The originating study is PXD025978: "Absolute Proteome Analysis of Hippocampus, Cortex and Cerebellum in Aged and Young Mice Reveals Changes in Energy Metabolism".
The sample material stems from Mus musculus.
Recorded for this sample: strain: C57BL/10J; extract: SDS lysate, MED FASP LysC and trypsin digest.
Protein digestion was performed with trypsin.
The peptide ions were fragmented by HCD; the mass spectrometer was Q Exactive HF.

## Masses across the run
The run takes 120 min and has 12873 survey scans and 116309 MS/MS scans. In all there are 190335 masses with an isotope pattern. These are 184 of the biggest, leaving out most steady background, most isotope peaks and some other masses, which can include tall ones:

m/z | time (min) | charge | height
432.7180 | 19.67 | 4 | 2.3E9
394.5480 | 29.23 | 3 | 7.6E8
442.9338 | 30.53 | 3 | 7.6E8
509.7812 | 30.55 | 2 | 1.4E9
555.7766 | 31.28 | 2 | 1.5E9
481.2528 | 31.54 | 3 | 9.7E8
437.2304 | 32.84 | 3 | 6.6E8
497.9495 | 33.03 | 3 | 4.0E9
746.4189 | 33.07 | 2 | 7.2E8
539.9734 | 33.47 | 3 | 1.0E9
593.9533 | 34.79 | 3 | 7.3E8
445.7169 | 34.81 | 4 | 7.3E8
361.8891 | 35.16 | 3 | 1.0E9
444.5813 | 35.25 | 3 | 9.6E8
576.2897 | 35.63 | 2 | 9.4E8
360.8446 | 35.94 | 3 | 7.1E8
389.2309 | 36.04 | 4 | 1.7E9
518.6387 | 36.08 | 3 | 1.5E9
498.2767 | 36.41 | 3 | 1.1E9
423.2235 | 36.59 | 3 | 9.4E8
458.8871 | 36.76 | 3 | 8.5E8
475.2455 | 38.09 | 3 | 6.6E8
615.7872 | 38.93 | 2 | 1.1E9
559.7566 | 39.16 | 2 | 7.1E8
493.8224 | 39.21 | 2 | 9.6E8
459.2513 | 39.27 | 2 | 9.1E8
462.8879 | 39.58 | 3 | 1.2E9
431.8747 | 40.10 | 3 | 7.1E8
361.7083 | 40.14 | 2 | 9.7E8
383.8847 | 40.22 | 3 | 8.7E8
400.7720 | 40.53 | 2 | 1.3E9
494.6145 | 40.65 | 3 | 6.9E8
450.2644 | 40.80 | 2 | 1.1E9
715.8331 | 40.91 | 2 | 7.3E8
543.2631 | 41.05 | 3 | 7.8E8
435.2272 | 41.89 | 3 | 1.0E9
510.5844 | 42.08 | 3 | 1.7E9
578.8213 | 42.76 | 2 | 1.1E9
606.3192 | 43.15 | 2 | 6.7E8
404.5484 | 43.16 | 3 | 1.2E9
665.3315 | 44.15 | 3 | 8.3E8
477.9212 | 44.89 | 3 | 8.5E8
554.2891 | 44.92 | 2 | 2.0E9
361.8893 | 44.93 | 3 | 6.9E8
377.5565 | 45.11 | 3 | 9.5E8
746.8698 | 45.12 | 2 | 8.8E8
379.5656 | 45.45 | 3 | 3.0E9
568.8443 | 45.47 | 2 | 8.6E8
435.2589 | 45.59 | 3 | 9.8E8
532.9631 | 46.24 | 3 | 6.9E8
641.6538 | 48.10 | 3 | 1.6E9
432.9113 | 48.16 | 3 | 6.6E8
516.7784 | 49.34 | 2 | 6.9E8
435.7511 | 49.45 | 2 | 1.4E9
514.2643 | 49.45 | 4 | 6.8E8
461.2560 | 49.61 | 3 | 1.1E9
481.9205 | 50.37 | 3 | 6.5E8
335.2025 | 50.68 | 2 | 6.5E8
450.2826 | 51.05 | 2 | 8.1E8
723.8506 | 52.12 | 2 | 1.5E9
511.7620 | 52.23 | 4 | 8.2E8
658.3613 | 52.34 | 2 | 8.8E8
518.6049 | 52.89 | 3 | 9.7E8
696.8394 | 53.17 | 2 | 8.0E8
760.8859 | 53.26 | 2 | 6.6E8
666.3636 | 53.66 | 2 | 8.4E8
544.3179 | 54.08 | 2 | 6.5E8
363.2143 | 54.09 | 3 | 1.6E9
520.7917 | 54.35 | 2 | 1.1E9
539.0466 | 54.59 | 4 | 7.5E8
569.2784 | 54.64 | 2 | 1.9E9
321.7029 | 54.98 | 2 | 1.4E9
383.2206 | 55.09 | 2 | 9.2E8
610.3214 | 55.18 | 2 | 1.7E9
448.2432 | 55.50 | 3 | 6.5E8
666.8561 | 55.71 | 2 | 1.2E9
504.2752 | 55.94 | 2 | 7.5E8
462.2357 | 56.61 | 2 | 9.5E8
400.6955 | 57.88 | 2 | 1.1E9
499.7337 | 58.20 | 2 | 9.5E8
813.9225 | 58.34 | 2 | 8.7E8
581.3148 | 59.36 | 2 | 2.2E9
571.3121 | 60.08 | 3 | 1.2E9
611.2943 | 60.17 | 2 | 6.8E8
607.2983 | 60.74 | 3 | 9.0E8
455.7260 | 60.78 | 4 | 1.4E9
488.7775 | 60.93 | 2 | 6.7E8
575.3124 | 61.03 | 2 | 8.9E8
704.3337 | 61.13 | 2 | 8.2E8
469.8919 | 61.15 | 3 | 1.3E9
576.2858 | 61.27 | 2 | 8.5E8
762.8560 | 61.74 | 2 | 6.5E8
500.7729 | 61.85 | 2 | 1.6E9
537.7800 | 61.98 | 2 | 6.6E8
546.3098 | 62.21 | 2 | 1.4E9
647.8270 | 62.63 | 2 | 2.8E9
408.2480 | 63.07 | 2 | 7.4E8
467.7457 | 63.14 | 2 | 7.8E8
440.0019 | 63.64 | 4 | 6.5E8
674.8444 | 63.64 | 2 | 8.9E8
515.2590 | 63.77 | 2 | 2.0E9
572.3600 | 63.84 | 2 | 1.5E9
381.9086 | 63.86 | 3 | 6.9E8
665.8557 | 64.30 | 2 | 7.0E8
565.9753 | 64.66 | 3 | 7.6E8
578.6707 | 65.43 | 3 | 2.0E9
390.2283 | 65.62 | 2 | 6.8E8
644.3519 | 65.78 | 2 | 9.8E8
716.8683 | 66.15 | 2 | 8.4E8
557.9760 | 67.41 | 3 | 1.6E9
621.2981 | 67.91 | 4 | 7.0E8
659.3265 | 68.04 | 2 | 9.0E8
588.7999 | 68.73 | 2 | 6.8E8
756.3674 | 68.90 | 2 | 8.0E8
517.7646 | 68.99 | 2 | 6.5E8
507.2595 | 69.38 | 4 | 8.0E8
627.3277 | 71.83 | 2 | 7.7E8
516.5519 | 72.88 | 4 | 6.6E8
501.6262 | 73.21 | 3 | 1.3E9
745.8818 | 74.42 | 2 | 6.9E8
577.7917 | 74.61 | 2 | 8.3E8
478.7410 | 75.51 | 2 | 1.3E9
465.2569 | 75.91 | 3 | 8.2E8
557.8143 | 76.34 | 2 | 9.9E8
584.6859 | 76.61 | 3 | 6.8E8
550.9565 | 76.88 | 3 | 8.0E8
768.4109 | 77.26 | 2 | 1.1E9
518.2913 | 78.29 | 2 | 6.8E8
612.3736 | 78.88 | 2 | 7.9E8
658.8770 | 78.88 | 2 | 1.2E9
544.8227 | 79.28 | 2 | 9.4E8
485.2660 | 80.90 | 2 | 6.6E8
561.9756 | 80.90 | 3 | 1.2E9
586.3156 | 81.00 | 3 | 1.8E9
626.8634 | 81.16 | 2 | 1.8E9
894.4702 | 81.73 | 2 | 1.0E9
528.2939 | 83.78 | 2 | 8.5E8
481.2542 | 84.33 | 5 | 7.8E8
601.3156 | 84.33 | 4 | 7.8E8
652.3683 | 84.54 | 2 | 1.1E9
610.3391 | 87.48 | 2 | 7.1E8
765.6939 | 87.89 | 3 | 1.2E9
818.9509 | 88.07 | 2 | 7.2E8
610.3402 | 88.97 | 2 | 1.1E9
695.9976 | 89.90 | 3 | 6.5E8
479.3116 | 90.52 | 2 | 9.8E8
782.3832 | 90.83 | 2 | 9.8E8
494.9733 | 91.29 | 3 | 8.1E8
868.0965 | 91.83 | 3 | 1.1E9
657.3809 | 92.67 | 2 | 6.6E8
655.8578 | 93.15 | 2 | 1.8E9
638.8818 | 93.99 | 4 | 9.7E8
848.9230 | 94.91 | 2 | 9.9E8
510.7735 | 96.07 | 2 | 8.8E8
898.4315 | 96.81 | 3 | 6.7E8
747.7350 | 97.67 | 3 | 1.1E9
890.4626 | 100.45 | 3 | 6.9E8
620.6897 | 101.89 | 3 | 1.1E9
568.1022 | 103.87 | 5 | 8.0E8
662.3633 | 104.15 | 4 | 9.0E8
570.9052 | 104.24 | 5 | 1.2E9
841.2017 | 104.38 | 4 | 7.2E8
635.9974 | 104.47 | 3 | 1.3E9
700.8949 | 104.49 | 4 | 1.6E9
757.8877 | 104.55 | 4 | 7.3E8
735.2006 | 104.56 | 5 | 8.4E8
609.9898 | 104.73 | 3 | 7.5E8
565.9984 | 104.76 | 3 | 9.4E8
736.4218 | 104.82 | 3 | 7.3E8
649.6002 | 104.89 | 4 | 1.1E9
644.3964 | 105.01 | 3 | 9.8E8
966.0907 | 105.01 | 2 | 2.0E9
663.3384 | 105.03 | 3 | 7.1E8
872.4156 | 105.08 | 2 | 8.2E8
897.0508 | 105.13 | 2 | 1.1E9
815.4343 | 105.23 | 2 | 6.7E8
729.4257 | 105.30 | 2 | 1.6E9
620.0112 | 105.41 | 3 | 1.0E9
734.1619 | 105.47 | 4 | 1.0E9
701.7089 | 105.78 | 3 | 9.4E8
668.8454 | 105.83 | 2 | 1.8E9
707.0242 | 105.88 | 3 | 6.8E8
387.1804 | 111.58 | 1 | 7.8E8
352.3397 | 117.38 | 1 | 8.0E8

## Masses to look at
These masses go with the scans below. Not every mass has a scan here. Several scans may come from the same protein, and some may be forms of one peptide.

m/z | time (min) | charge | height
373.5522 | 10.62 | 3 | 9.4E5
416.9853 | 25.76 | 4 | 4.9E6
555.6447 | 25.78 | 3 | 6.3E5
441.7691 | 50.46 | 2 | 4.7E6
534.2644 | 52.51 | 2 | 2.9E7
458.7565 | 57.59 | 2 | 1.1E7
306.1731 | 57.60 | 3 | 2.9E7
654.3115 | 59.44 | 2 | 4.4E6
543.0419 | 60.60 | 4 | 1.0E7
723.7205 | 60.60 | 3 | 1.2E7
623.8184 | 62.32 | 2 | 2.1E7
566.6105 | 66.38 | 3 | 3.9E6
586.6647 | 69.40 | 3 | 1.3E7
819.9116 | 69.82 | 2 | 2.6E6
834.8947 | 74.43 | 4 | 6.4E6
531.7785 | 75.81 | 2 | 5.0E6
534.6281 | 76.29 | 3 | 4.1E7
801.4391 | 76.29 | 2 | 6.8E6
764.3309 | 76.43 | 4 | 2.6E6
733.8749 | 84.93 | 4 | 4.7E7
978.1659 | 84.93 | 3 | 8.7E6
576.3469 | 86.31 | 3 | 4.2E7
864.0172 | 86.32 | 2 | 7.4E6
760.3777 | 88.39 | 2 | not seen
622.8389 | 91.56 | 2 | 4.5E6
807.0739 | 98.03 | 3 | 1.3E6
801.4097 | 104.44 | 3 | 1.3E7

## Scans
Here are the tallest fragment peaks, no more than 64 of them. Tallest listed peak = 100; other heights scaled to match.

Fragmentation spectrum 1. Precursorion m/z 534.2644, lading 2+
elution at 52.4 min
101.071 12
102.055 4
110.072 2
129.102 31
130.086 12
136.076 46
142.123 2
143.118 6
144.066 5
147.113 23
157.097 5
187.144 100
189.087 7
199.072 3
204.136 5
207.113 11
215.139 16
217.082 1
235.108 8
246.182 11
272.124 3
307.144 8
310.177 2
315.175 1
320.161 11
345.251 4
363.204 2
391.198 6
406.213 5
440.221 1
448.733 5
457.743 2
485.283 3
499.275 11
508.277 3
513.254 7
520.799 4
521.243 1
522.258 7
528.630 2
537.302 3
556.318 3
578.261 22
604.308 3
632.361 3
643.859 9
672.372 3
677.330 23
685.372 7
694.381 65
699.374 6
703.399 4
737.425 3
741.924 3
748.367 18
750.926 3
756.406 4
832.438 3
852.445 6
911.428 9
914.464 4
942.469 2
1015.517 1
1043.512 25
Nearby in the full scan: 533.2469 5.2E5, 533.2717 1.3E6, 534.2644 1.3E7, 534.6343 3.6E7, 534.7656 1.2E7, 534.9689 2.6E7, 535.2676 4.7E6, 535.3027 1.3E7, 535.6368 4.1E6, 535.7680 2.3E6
Ions assigned: 147.11 y1, 204.14 y2, 307.14 y3, 406.21 y4, 521.24 y5, 578.26 y6, 677.33 y7, 748.37 y8, 911.43 y9, 157.10 b2, 320.16 b3, 391.20 b4, 130.09 y1-NH3, 129.10 a2, 363.20 a4, 272.12 int VGD, 136.08 immonium Y
Putative peptide: GVYAVGDVCGK (high, 99%)
Protein: Glutathione reductase, mitochondrial (Gsr, P47791)

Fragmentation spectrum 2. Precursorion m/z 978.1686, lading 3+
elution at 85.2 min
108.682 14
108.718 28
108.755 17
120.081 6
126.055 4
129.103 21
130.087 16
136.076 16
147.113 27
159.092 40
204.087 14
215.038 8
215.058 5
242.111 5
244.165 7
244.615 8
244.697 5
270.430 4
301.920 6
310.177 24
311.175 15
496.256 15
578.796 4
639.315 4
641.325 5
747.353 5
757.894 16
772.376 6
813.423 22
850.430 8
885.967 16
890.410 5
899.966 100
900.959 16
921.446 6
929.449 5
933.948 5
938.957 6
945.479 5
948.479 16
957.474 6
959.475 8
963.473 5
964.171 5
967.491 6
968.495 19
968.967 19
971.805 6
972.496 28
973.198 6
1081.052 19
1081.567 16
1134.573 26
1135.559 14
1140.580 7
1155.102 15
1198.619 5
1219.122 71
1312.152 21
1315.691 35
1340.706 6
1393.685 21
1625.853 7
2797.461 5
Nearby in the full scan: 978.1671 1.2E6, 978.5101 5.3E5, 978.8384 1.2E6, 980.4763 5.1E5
Ions assigned: 147.11 y1, 310.18 y2, 496.26 y3, 772.38 y5, 1134.57 y9, 757.89 b15^2, 850.43 b18^2, 899.97 b19^2, 948.48 b20^2, 1081.05 b23^2, 1219.12 b25^2, 1312.15 b26^2, 1393.69 b27^2, 129.10 y1-H2O, 130.09 y1-NH3, 813.42 b17-NH3^2, 972.50 parent-NH3^3, 639.32 int PPPAFE, 120.08 immonium F, 136.08 immonium Y, 159.09 immonium W
Putative peptide: SGTVTPGRSGLIRCEGAGVPPPAFEWYK (fairly high, 90%)
Protein: Neuronal growth regulator 1 (Negr1, Q80Z24)

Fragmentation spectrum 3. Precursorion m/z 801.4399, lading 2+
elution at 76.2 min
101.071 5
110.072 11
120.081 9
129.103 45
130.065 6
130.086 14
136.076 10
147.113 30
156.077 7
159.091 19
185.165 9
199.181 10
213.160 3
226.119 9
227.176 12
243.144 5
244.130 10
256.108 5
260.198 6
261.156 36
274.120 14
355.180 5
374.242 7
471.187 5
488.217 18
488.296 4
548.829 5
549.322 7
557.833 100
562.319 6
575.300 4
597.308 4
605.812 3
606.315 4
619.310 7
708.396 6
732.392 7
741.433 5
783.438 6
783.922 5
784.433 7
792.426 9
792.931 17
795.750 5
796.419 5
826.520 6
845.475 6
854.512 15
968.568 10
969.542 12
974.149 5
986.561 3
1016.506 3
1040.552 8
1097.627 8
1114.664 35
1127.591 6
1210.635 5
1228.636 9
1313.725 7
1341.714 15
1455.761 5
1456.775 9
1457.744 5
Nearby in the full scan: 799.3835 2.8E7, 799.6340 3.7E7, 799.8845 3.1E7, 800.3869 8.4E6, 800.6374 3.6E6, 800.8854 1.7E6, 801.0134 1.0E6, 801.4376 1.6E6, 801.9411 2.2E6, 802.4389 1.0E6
Ions assigned: 147.11 y1, 261.16 y2, 374.24 y3, 562.32 y5, 1114.66 y10, 557.83 y10^2, 708.40 y13^2, 274.12 b2, 488.22 b4, 1040.55 b9, 1127.59 b10, 1228.64 b11, 1341.71 b12, 1455.76 b13, 129.10 y1-H2O, 130.09 y1-NH3, 243.14 y2-H2O, 244.13 y2-NH3, 1097.63 y10-NH3, 548.83 y10-H2O^2, 549.32 y10-NH3^2, 256.11 b2-H2O, 355.18 b3-H2O, 1210.64 b11-H2O, 605.81 b11-H2O^2, 606.32 b11-NH3^2, 1313.73 a12, 792.43 parent-H2O^2, 792.93 parent-NH3^2, 159.09 immonium W, 1456.78 b13 M+1
Putative peptide: WSVDPRVSISTLNK (high, 99%)
Protein: Neuronal growth regulator 1 (Negr1, Q80Z24)

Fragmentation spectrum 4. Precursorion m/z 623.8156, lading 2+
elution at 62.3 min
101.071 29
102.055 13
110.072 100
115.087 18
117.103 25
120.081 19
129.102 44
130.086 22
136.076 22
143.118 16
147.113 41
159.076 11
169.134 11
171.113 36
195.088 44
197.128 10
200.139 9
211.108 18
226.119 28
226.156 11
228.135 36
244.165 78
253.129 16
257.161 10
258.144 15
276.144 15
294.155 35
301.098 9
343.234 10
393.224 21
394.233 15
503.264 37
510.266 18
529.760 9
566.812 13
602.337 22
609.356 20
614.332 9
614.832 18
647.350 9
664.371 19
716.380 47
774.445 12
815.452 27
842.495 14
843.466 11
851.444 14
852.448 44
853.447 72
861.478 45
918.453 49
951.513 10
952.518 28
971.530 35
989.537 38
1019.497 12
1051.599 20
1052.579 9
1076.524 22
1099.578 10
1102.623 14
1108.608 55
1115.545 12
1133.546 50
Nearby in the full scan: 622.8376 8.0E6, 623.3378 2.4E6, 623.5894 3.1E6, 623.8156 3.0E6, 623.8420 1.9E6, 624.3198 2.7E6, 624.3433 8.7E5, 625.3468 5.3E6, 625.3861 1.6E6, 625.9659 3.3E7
Ions assigned: 147.11 y1, 244.17 y2, 343.23 y3, 503.26 y5, 602.34 y6, 716.38 y7, 815.45 y8, 918.45 y9, 1019.50 y10, 1076.52 y11, 1133.55 y12, 171.11 b2, 228.14 b3, 129.10 y1-H2O, 130.09 y1-NH3, 226.16 y2-H2O, 529.76 y11-H2O^2, 1115.55 y12-H2O, 143.12 a2, 200.14 a3
Putative peptide: LGGTCVNVGCVPK (fairly high, 90%)
Protein: Glutathione reductase, mitochondrial (Gsr, P47791)

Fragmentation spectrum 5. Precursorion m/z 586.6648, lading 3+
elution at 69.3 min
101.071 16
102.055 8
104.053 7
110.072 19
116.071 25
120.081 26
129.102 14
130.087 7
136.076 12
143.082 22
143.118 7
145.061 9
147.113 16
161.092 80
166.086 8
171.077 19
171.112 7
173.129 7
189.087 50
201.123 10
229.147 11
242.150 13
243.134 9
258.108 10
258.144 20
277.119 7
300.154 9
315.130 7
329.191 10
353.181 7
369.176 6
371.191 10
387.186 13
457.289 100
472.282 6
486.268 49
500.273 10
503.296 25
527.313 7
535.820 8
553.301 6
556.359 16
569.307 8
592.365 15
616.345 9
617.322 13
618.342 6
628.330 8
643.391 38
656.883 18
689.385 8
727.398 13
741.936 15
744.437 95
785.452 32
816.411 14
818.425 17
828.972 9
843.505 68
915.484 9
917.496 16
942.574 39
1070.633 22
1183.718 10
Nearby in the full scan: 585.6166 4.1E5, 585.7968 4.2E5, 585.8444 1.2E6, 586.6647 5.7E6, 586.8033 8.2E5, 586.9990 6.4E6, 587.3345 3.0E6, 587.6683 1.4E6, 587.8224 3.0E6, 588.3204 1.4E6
Ions assigned: 147.11 y1, 457.29 y4, 229.15 y4^2, 556.36 y5, 643.39 y6, 744.44 y7, 843.51 y8, 942.57 y9, 1070.63 y10, 535.82 y10^2, 1183.72 y11, 592.37 y11^2, 656.88 y12^2, 741.94 y14^2, 785.45 y15^2, 828.97 y16^2, 189.09 b2, 816.41 b8, 915.48 b9, 129.10 y1-H2O, 130.09 y1-NH3, 171.08 b2-H2O, 258.11 b3-H2O, 315.13 b4-H2O, 161.09 a2, 143.12 int GL-CO, 145.06 int SG, 171.11 int GL, 173.13 int VT-CO, 201.12 int VT, 242.15 int LQ, 243.13 int LE, 258.14 int SGL, 300.15 int GLE, 353.18 int ELQ-H2O, 371.19 int ELQ, 387.19 int SGLE, 101.07 immonium Q, 102.06 immonium E
Putative peptide: TSSGLELQVVTSVPGRK (high, 99%)
Protein: Glutathione reductase, mitochondrial (Gsr, P47791)

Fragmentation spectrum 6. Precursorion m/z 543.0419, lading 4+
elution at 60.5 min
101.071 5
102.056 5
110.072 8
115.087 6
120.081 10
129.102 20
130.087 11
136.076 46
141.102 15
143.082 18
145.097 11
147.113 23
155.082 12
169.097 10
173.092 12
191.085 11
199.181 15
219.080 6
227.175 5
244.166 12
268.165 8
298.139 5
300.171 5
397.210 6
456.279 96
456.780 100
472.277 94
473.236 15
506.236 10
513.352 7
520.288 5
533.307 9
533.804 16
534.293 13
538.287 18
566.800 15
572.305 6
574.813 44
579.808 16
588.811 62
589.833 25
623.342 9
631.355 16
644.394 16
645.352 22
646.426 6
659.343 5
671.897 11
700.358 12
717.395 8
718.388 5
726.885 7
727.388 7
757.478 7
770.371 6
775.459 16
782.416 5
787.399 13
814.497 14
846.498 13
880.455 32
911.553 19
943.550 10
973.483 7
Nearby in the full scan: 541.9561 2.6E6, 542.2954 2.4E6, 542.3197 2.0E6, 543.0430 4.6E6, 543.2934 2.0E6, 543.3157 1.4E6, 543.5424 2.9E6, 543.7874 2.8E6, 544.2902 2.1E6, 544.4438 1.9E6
Ions assigned: 147.11 y1, 717.40 y6, 880.46 y7, 506.24 b4, 538.29 b9^2, 588.81 b10^2, 645.35 b11^2, 726.89 b12^2, 129.10 y1-H2O, 130.09 y1-NH3, 572.31 y5-NH3, 700.36 y6-NH3, 579.81 b10-H2O^2, 101.07 immonium Q, 136.08 immonium Y, 727.39 b12^2 M+1
Putative peptide: RDAYVSRLNTIYQNNLTK (fairly high, 90%)
Protein: Glutathione reductase, mitochondrial (Gsr, P47791)

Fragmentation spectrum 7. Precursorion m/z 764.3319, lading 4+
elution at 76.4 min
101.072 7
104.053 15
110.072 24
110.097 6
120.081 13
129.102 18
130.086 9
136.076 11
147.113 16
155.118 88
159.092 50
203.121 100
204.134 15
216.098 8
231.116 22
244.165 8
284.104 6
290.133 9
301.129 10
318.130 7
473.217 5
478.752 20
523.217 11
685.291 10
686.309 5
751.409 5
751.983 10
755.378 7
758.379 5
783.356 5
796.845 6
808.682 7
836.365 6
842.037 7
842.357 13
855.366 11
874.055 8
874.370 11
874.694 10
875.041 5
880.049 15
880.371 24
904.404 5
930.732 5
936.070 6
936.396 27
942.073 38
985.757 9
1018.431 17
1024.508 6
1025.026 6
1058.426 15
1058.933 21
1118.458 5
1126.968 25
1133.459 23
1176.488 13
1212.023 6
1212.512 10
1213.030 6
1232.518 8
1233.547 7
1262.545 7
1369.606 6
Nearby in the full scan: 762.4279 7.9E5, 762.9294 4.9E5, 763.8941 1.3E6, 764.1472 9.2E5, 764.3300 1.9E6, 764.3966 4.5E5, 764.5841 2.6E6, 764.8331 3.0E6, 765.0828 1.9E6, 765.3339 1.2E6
Ions assigned: 147.11 y1, 204.13 y2, 523.22 y5, 855.37 y8, 1018.43 y9, 1133.46 y10, 1232.52 y11, 1369.61 y12, 685.29 y12^2, 1058.43 y18^2, 1126.97 y19^2, 1176.49 y20^2, 1212.02 y21^2, 1262.55 y22^2, 842.04 y22^3, 880.05 y23^3, 942.07 y24^3, 985.76 y25^3, 231.12 b2, 129.10 y1-H2O, 130.09 y1-NH3, 1118.46 y19-NH3^2, 686.31 b6-NH3, 203.12 a2, 216.10 int NT, 290.13 int MW-CO, 301.13 int WN, 318.13 int MW, 473.22 int WNTA, 101.07 immonium Q, 104.05 immonium M, 110.07 immonium H, 120.08 immonium F, 136.08 immonium Y, 159.09 immonium W, 1058.93 y18^2 M+1
Putative peptide: VMWNTAVHSEFMHDHVDYGFQSCEGK (high, 99%)
Protein: Glutathione reductase, mitochondrial (Gsr, P47791)

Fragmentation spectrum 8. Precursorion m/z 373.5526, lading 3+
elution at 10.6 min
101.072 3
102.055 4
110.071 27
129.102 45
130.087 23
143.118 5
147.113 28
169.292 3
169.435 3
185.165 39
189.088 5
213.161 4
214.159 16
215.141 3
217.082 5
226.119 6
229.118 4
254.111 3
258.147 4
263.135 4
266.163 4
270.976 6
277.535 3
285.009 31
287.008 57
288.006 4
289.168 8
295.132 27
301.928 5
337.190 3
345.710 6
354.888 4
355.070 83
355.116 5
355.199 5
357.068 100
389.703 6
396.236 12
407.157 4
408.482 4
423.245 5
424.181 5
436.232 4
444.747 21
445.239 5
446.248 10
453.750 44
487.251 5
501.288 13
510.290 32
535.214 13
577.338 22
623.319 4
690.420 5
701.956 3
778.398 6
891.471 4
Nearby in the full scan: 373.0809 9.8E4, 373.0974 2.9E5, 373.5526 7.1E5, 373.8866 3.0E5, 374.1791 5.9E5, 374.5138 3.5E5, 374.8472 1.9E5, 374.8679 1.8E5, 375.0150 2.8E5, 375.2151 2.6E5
Ions assigned: 147.11 y1, 577.34 y4, 289.17 y4^2, 690.42 y5, 345.71 y5^2, 396.24 y6^2, 453.75 y7^2, 510.29 y8^2, 213.16 b2, 129.10 y1-H2O, 130.09 y1-NH3, 266.16 y2-H2O, 423.25 y3-NH3, 444.75 y7-H2O^2, 445.24 y7-NH3^2, 501.29 y8-H2O^2, 185.17 a2, 110.07 immonium H
Putative peptide: VIDTLHRHK (high, 99%)
Protein: Damage-control phosphatase ARMT1 (Armt1, A6H630)

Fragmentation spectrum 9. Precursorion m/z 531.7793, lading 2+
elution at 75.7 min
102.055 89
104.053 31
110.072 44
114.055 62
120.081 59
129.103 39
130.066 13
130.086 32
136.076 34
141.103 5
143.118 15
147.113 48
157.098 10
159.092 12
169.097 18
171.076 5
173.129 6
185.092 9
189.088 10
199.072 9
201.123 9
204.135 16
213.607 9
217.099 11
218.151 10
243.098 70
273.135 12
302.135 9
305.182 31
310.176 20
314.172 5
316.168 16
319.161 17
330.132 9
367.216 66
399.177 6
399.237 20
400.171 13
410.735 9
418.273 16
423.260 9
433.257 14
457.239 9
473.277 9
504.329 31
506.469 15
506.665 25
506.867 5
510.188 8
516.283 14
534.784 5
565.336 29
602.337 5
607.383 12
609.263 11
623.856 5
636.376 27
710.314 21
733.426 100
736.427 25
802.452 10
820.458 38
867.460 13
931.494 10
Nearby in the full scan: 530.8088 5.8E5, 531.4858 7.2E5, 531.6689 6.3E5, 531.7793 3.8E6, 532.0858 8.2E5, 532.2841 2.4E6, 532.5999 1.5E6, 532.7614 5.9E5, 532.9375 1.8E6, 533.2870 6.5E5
Ions assigned: 147.11 y1, 218.15 y2, 305.18 y3, 418.27 y4, 565.34 y5, 636.38 y6, 733.43 y7, 367.22 y7^2, 820.46 y8, 410.74 y8^2, 114.06 b1, 243.10 b2, 330.13 b3, 129.10 y1-H2O, 130.09 y1-NH3, 201.12 y2-NH3, 310.18 y6-NH3^2, 802.45 y8-H2O, 931.49 y9-H2O, 302.14 a3, 141.10 int PA-CO, 157.10 int SP-CO, 169.10 int PA, 185.09 int SP, 316.17 int PAF, 516.28 int PAFLS, 102.06 immonium E, 120.08 immonium F
Putative peptide: (ac)-AESPAFLSAK (high, 99%)
Protein: Damage-control phosphatase ARMT1 (Armt1, A6H630)

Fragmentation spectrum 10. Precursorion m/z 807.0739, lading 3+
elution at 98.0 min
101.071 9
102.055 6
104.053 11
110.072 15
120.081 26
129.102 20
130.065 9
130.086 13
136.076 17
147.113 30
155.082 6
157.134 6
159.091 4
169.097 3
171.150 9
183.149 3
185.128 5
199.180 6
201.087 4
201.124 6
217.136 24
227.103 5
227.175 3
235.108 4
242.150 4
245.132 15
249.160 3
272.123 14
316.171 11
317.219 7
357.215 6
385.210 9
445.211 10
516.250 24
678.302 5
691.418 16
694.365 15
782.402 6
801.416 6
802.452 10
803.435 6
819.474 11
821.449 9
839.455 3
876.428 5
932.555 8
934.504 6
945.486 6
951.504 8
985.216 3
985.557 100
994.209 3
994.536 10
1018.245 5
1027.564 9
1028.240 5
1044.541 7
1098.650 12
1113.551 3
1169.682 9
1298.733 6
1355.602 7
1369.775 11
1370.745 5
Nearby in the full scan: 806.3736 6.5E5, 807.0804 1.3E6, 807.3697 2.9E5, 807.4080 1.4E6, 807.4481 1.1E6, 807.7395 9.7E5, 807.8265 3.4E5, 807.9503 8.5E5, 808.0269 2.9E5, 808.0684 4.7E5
Ions assigned: 147.11 y1, 317.22 y3, 691.42 y7, 819.47 y8, 932.56 y9, 951.50 b9, 1355.60 b13, 678.30 b13^2, 129.10 y1-H2O, 130.09 y1-NH3, 802.45 y8-NH3, 171.15 a2, 242.15 int AVA, 101.07 immonium Q, 102.06 immonium E, 104.05 immonium M, 110.07 immonium H, 120.08 immonium F
Putative peptide: VVGIHM(ox)QGIGCDEMLQGFAVAVK selected as M+1 (medium, 80%); or VVGIH(ox)MQGIGCDEMLQGFAVAVK selected as M+1 (very low, 10%)
Same sequence; the site is what is uncertain.
Protein: Glutathione reductase, mitochondrial (Gsr, P47791)

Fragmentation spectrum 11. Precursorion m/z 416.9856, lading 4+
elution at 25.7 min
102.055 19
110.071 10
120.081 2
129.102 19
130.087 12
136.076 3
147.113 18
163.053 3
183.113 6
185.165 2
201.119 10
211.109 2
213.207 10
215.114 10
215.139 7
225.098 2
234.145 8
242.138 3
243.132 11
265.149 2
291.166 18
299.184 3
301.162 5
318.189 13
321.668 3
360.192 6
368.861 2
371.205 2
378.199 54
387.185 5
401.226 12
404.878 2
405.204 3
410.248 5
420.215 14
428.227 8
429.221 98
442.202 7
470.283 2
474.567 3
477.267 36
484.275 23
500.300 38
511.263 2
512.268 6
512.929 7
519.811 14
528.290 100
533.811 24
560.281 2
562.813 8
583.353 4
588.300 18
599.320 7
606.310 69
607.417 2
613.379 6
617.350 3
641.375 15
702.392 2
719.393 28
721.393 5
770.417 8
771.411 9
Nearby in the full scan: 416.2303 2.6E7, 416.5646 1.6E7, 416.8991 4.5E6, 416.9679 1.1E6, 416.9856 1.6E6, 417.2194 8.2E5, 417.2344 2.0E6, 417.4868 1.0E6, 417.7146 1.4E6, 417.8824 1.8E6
Ions assigned: 147.11 y1, 371.21 y3, 599.32 y5, 562.81 y11^2, 719.39 y14^2, 299.18 b3, 428.23 b4, 484.28 b10^2, 533.81 b11^2, 583.35 b12^2, 129.10 y1-H2O, 130.09 y1-NH3, 102.06 immonium E, 110.07 immonium H
Putative peptide: RAAELGARAAVVESHK (high, 99%)
Protein: Glutathione reductase, mitochondrial (Gsr, P47791)

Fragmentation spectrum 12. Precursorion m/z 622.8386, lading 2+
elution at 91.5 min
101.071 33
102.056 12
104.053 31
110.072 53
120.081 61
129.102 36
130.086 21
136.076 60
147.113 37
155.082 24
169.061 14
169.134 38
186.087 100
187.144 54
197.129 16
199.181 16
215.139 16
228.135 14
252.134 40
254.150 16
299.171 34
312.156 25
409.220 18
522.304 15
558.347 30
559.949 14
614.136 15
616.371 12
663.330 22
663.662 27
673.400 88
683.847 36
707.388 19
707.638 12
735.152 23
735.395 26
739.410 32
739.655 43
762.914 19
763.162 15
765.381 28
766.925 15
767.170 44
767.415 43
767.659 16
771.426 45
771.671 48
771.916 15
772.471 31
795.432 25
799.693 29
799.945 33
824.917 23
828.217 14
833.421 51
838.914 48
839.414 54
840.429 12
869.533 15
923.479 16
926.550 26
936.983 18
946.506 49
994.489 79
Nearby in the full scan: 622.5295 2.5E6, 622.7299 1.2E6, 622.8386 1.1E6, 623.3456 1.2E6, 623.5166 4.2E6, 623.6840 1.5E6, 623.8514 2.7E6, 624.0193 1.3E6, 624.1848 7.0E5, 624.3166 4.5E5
Ions assigned: 147.11 y1, 616.37 y5, 833.42 y7, 946.51 y8, 186.09 b2, 299.17 b3, 129.10 y1-H2O, 130.09 y1-NH3, 169.06 b2-NH3, 101.07 immonium Q
Putative peptide: ANIINCLQDLK (high, 99%)
Protein: Damage-control phosphatase ARMT1 (Armt1, A6H630)

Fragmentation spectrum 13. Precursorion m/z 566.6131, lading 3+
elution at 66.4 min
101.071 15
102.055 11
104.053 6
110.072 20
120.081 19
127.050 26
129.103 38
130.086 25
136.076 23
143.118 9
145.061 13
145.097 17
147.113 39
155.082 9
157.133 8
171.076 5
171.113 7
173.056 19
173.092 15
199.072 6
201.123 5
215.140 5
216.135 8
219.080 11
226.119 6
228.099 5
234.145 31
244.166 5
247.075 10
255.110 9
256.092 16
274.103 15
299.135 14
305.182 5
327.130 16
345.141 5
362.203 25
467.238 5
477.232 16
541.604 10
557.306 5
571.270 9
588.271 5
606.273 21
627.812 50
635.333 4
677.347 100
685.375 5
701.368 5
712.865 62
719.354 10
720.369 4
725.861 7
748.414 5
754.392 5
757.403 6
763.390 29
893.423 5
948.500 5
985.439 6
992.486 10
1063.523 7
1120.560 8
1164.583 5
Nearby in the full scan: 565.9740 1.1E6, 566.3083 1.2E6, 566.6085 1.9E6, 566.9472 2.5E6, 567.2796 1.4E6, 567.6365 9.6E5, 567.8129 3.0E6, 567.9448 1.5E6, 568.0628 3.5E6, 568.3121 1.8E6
Ions assigned: 147.11 y1, 234.15 y2, 305.18 y3, 362.20 y4, 477.23 y5, 606.27 y6, 719.35 y7, 985.44 y9, 571.27 y10^2, 627.81 y11^2, 677.35 y12^2, 712.87 y13^2, 763.39 y14^2, 173.06 b2, 274.10 b3, 345.14 b4, 129.10 y1-H2O, 130.09 y1-NH3, 216.14 y2-H2O, 173.09 y4-NH3^2, 256.09 b3-H2O, 327.13 b4-H2O, 145.06 a2, 143.12 int AV-CO, 171.11 int AV, 102.06 immonium E, 136.08 immonium Y
Putative peptide: GDTAVLRCYLEDGASK (high, 99%)
Protein: Neuronal growth regulator 1 (Negr1, Q80Z24)

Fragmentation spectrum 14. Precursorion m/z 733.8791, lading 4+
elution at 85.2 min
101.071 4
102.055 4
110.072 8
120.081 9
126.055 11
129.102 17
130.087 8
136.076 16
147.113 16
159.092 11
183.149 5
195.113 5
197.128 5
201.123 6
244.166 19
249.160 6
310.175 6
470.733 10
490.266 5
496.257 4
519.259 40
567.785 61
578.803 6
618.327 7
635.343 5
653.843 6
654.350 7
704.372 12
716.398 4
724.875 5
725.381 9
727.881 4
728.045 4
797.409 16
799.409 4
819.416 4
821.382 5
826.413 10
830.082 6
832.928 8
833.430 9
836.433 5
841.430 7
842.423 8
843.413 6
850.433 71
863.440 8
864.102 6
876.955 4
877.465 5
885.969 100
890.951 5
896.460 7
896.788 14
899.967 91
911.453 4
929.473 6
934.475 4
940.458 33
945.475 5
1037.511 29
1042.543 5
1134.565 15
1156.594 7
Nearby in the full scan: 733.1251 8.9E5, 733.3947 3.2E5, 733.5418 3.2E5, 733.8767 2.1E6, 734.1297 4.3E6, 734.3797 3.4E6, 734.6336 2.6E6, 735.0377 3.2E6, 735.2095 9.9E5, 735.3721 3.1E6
The same neutral mass as scan 2, at another charge and at about the same time. The peaks in common include that scan's b18^2, b19^2, y1, y2, y3 and y9.
Ions assigned: 147.11 y1, 310.18 y2, 496.26 y3, 843.41 y6, 940.46 y7, 470.73 y7^2, 1037.51 y8, 519.26 y8^2, 1134.57 y9, 567.79 y9^2, 797.41 y22^3, 863.44 y24^3, 896.46 y25^3, 850.43 b18^2, 899.97 b19^2, 929.47 b27^3, 129.10 y1-H2O, 130.09 y1-NH3, 826.41 b9-NH3, 841.43 b18-H2O^2, 195.11 int PP, 197.13 int VP, 201.12 int TV, 102.06 immonium E, 120.08 immonium F, 136.08 immonium Y, 159.09 immonium W, 896.79 y25^3 M+1
Putative peptide: SGTVTPGRSGLIRCEGAGVPPPAFEWYK (fairly high, 90%)
Protein: Neuronal growth regulator 1 (Negr1, Q80Z24)

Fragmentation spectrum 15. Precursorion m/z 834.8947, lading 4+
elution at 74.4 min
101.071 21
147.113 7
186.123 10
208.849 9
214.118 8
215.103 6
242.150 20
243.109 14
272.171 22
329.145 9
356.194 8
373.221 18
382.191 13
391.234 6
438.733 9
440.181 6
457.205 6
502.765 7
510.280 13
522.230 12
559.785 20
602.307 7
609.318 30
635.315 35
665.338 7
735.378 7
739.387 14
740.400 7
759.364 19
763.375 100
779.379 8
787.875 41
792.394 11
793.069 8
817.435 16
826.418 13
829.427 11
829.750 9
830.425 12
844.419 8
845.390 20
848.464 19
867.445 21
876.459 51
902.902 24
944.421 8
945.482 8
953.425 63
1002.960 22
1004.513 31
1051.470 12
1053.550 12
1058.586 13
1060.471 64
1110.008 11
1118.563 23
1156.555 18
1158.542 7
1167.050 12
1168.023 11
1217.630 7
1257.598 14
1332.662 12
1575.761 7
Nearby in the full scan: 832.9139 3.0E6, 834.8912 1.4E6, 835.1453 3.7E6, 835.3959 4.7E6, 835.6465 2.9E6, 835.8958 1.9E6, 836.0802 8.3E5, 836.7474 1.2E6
Ions assigned: 272.17 y2, 373.22 y3, 510.28 y4, 739.39 y6, 867.45 y7, 1053.55 y9, 1156.56 y10, 1257.60 y11, 759.36 y13^2, 787.88 y14^2, 845.39 y15^2, 902.90 y16^2, 953.43 y17^2, 1002.96 y18^2, 1060.47 y19^2, 1110.01 y20^2, 522.23 b4, 635.32 b5, 763.38 b6, 382.19 b6^2, 876.46 b7, 438.73 b7^2, 1004.51 b8, 502.77 b8^2, 1118.56 b9, 559.79 b9^2, 1217.63 b10, 609.32 b10^2, 1332.66 b11, 356.19 y3-NH3, 944.42 y17-H2O^2, 1051.47 y19-H2O^2, 735.38 a6, 848.46 a7, 186.12 int NV-CO, 214.12 int NV, 215.10 int VD, 242.15 int LQ, 243.11 int QN, 329.15 int NVD, 457.21 int QNVD, 101.07 immonium Q
Putative peptide: RDYSLQIQNVDVTDDGPYTCSVQTQHTPR (high, 99%)
Protein: Neuronal growth regulator 1 (Negr1, Q80Z24)

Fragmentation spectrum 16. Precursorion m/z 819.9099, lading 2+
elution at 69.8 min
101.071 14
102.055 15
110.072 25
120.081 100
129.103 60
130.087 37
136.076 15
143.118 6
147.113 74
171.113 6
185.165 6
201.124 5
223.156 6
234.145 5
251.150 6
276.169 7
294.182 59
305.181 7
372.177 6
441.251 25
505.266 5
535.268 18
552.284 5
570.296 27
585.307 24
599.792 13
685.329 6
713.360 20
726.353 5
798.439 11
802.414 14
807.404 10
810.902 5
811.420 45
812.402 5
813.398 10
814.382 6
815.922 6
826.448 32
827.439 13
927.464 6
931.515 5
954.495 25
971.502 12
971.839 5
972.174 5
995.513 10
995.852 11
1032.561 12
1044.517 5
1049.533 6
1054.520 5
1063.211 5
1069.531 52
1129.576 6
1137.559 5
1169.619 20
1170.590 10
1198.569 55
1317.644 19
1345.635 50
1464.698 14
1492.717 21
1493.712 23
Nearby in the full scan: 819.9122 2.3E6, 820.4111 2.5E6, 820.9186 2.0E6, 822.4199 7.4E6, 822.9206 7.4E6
Ions assigned: 147.11 y1, 294.18 y2, 441.25 y3, 570.30 y4, 685.33 y5, 1054.52 y8, 171.11 b2, 585.31 b5, 713.36 b6, 826.45 b7, 954.50 b8, 1069.53 b9, 535.27 b9^2, 1198.57 b10, 599.79 b10^2, 1345.64 b11, 1492.72 b12, 129.10 y1-H2O, 130.09 y1-NH3, 276.17 y2-H2O, 552.28 y4-H2O, 726.35 y11-NH3^2, 143.12 a2, 1317.64 a11, 810.90 parent-H2O^2, 101.07 immonium Q, 102.06 immonium E, 120.08 immonium F, 1493.71 b12 M+1
Putative peptide: GLREEQIQDEFFK (high, 99%)
Protein: Damage-control phosphatase ARMT1 (Armt1, A6H630)

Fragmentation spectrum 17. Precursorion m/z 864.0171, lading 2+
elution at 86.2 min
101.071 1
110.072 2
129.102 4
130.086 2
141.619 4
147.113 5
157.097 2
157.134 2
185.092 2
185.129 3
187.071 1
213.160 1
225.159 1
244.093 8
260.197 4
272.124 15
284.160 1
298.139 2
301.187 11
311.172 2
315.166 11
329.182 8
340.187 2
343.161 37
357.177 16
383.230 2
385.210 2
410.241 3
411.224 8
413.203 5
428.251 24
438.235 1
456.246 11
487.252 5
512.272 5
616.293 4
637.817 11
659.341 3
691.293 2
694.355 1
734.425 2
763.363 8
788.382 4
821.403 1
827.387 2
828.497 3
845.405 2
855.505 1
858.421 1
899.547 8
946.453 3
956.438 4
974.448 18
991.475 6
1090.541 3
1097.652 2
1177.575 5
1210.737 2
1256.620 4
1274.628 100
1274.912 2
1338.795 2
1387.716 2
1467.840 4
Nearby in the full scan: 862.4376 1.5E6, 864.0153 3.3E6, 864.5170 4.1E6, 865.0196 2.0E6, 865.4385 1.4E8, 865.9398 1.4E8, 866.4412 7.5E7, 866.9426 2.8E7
Ions assigned: 147.11 y1, 260.20 y2, 828.50 b7, 899.55 b8, 1097.65 b10, 1210.74 b11, 1338.80 b12, 1467.84 b13, 734.43 b13^2, 129.10 y1-H2O, 130.09 y1-NH3, 855.51 parent-NH3^2, 101.07 immonium Q
Putative peptide: VRVIVNFAPTIQEIK (fairly high, 90%)
Protein: Neuronal growth regulator 1 (Negr1, Q80Z24)

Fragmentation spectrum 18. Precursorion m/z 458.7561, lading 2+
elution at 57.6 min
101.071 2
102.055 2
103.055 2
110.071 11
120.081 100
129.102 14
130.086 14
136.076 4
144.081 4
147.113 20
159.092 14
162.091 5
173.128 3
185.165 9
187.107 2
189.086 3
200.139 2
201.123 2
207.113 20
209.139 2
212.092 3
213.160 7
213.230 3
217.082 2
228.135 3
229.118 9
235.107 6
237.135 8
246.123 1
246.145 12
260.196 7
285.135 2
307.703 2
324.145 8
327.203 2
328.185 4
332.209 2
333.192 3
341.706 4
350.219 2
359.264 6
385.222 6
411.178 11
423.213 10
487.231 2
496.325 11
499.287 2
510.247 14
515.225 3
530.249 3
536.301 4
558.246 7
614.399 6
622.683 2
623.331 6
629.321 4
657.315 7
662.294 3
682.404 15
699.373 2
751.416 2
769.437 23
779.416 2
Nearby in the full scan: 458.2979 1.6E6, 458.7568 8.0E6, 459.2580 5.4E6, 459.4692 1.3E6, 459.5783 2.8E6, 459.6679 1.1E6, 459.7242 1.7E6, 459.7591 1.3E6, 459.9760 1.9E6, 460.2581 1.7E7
Ions assigned: 147.11 y1, 260.20 y2, 359.26 y3, 496.33 y4, 682.40 y5, 341.71 y5^2, 769.44 y6, 385.22 y6^2, 235.11 b2, 558.25 b4, 657.32 b5, 129.10 y1-H2O, 130.09 y1-NH3, 333.19 y5-NH3^2, 207.11 a2, 530.25 a4, 629.32 a5, 185.17 int VI-CO, 209.14 int HV-CO, 213.16 int VI, 237.14 int HV, 324.15 int WH, 350.22 int HVI, 411.18 int SWH, 423.21 int WHV, 510.25 int SWHV, 536.30 int WHVI, 110.07 immonium H, 120.08 immonium F, 159.09 immonium W
Putative peptide: FSWHVIK (high, 99%)
Protein: Glutathione reductase, mitochondrial (Gsr, P47791)

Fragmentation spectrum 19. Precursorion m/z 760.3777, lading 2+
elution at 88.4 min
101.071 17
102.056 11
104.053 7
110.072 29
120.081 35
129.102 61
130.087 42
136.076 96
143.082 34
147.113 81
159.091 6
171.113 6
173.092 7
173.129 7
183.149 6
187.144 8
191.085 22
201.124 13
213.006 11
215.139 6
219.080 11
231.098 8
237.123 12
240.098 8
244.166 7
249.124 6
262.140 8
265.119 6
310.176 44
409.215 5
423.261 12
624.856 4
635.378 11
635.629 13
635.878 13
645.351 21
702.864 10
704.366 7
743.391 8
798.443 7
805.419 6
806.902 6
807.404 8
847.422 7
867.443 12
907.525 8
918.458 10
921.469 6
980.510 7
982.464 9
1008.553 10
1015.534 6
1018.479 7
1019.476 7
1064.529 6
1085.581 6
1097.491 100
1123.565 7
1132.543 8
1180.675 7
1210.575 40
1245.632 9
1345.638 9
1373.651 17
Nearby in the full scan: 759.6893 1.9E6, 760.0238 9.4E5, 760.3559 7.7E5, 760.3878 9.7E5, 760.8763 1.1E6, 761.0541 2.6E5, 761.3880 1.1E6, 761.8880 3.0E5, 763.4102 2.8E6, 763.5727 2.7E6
Ions assigned: 147.11 y1, 310.18 y2, 423.26 y3, 798.44 y6, 645.35 y10^2, 702.86 y11^2, 982.46 b8, 1097.49 b9, 1210.58 b10, 1373.65 b11, 129.10 y1-H2O, 130.09 y1-NH3, 1008.55 y8-NH3, 1345.64 a11, 173.09 int TA, 237.12 int YT-CO, 265.12 int YT, 120.08 immonium F, 136.08 immonium Y
Putative peptide: DDYTARLFDIYK (high, 99%)
Protein: Glutathione synthetase (Gss, P51855)

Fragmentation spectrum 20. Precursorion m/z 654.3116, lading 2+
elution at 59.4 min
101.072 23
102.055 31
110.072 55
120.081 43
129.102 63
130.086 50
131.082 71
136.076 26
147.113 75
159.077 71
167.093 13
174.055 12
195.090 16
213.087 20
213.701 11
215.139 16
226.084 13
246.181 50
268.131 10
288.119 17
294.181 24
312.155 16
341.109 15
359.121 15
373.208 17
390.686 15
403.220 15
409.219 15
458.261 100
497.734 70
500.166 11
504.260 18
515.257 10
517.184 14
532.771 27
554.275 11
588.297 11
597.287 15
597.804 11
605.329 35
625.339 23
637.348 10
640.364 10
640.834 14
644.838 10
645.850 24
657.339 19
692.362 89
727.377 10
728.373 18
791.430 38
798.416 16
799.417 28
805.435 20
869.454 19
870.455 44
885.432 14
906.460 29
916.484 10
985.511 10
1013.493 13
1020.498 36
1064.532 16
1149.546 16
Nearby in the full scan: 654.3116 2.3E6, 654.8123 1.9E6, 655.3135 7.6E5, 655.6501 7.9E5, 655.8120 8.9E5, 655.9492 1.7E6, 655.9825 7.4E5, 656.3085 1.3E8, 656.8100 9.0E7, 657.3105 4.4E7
Ions assigned: 147.11 y1, 246.18 y2, 458.26 y4, 605.33 y5, 692.36 y6, 791.43 y7, 906.46 y8, 1020.50 y9, 1149.55 y10, 159.08 b2, 288.12 b3, 517.18 b5, 129.10 y1-H2O, 130.09 y1-NH3, 500.17 b5-NH3, 131.08 a2, 213.09 int PD, 312.16 int PDV, 341.11 int END-H2O, 359.12 int END, 102.06 immonium E, 120.08 immonium F
Putative peptide: SAENDVSFPDVK (high, 99%)
Protein: Neuronal growth regulator 1 (Negr1, Q80Z24)

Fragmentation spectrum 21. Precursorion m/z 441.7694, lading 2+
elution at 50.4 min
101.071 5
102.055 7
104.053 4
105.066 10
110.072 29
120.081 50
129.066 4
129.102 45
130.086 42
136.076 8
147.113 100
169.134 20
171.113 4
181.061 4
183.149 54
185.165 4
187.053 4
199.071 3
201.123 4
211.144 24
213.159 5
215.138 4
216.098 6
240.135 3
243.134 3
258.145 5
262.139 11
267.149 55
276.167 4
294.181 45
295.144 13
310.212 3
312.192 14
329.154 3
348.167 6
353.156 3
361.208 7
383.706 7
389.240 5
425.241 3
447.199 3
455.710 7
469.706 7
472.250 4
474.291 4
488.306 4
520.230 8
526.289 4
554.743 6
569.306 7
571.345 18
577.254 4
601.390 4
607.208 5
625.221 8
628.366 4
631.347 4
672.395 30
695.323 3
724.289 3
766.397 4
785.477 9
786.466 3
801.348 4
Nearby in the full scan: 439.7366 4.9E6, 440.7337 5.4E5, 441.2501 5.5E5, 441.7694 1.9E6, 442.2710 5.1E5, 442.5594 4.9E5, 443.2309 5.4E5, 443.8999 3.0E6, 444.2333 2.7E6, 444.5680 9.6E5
Ions assigned: 147.11 y1, 262.14 y2, 361.21 y3, 474.29 y4, 571.35 y5, 672.40 y6, 785.48 y7, 211.14 b2, 312.19 b3, 129.10 y1-H2O, 130.09 y1-NH3, 294.18 b3-H2O, 183.15 a2, 185.17 int LV-CO, 213.16 int LV, 215.14 int IT, 310.21 int PLV, 425.24 int PLVD
Putative peptide: PITPLVDK (high, 99%)
Protein: Damage-control phosphatase ARMT1 (Armt1, A6H630)

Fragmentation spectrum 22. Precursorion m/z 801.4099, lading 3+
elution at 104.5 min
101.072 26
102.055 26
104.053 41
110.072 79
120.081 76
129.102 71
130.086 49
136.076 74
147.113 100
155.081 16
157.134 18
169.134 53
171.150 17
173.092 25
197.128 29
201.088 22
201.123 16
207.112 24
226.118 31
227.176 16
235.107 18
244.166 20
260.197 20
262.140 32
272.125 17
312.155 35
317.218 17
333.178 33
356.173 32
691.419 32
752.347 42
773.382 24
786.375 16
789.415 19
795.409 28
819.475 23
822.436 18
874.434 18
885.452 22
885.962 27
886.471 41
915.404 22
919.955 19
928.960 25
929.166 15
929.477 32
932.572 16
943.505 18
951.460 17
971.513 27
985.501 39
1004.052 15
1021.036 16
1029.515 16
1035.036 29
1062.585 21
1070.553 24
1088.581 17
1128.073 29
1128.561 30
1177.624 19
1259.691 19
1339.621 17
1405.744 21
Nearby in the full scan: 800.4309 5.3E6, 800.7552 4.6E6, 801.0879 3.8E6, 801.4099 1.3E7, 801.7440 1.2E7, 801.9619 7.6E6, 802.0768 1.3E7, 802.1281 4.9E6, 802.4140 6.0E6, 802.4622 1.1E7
Ions assigned: 147.11 y1, 317.22 y3, 244.17 y5^2, 691.42 y7, 819.48 y8, 932.57 y9, 822.44 b8, 1339.62 b13, 1128.56 b22^2, 129.10 y1-H2O, 130.09 y1-NH3, 874.43 y17-H2O^2, 171.15 a2, 795.41 parent-H2O^3, 101.07 immonium Q, 102.06 immonium E, 104.05 immonium M, 110.07 immonium H, 120.08 immonium F
Putative peptide: VVGIHMQGIGCDEMLQGFAVAVK (fairly high, 90%)
Protein: Glutathione reductase, mitochondrial (Gsr, P47791)

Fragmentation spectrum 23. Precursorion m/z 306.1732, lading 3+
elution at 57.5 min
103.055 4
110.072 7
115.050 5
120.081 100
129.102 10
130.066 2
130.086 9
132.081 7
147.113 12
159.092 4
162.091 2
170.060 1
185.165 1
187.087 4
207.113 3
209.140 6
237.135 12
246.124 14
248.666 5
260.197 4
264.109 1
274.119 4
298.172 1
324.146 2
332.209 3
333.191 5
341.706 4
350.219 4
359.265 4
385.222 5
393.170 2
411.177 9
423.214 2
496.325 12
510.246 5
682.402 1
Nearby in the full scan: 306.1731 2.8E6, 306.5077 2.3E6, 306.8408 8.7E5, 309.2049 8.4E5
Same neutral mass as scan 18, at another charge and at about the same time. Recurring here: scan 18's y1, y2, y3, y4, y5, y5^2 and y6^2.
Ions assigned: 147.11 y1, 260.20 y2, 359.27 y3, 496.33 y4, 248.67 y4^2, 682.40 y5, 341.71 y5^2, 385.22 y6^2, 129.10 y1-H2O, 130.09 y1-NH3, 333.19 y5-NH3^2, 207.11 a2, 209.14 int HV-CO, 237.14 int HV, 246.12 int SW-CO, 274.12 int SW, 324.15 int WH, 350.22 int HVI, 393.17 int SWH-H2O, 411.18 int SWH, 423.21 int WHV, 510.25 int SWHV, 110.07 immonium H, 120.08 immonium F, 159.09 immonium W
Putative peptide: FSWHVIK (high, 99%)
Protein: Glutathione reductase, mitochondrial (Gsr, P47791)

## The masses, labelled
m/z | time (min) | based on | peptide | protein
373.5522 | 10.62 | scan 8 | VIDTLHRHK | Armt1
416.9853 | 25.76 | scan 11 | RAAELGARAAVVESHK | Gsr
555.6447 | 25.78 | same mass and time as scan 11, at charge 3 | RAAELGARAAVVESHK | Gsr
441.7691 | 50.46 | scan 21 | PITPLVDK | Armt1
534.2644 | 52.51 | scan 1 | GVYAVGDVCGK | Gsr
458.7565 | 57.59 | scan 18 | FSWHVIK | Gsr
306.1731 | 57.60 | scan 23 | FSWHVIK | Gsr
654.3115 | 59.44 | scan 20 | SAENDVSFPDVK | Negr1
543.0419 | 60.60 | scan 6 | RDAYVSRLNTIYQNNLTK | Gsr
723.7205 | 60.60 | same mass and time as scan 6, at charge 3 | RDAYVSRLNTIYQNNLTK | Gsr
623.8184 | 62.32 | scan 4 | LGGTCVNVGCVPK | Gsr
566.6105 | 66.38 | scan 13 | GDTAVLRCYLEDGASK | Negr1
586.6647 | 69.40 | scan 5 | TSSGLELQVVTSVPGRK | Gsr
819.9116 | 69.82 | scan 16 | GLREEQIQDEFFK | Armt1
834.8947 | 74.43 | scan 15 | RDYSLQIQNVDVTDDGPYTCSVQTQHTPR | Negr1
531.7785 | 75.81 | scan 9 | (ac)-AESPAFLSAK | Armt1
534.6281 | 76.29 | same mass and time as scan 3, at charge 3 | WSVDPRVSISTLNK | Negr1
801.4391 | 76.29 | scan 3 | WSVDPRVSISTLNK | Negr1
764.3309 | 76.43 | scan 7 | VMWNTAVHSEFMHDHVDYGFQSCEGK | Gsr
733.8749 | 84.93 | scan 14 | SGTVTPGRSGLIRCEGAGVPPPAFEWYK | Negr1
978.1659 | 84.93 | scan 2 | SGTVTPGRSGLIRCEGAGVPPPAFEWYK | Negr1
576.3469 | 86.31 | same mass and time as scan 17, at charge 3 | VRVIVNFAPTIQEIK | Negr1
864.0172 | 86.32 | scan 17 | VRVIVNFAPTIQEIK | Negr1
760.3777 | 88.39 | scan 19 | DDYTARLFDIYK | Gss
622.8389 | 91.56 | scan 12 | ANIINCLQDLK | Armt1
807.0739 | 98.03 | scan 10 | VVGIHM(ox)QGIGCDEMLQGFAVAVK selected as M+1 (site uncertain) | Gsr
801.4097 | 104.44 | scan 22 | VVGIHMQGIGCDEMLQGFAVAVK | Gsr

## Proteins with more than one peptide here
- Scans 1, 4, 5, 6, 7, 10, 11, 18, 22 and 23: 8 peptides of Glutathione reductase, mitochondrial (Gsr, P47791). These scans cover residues 60-88, 90-122, 125-142, 279-295, 347-357 and 452-474 of its 500 residues.
- Scans 2, 3, 13, 14, 15, 17 and 20: 6 peptides of Neuronal growth regulator 1 (Negr1, Q80Z24). These scans cover residues 47-62, 79-121, 198-209 and 211-253 of its 348 residues.
- Scans 8, 9, 12, 16 and 21: 5 peptides of Damage-control phosphatase ARMT1 (Armt1, A6H630). These scans cover residues 2-11, 32-40, 74-81, 170-182 and 207-217 of its 439 residues.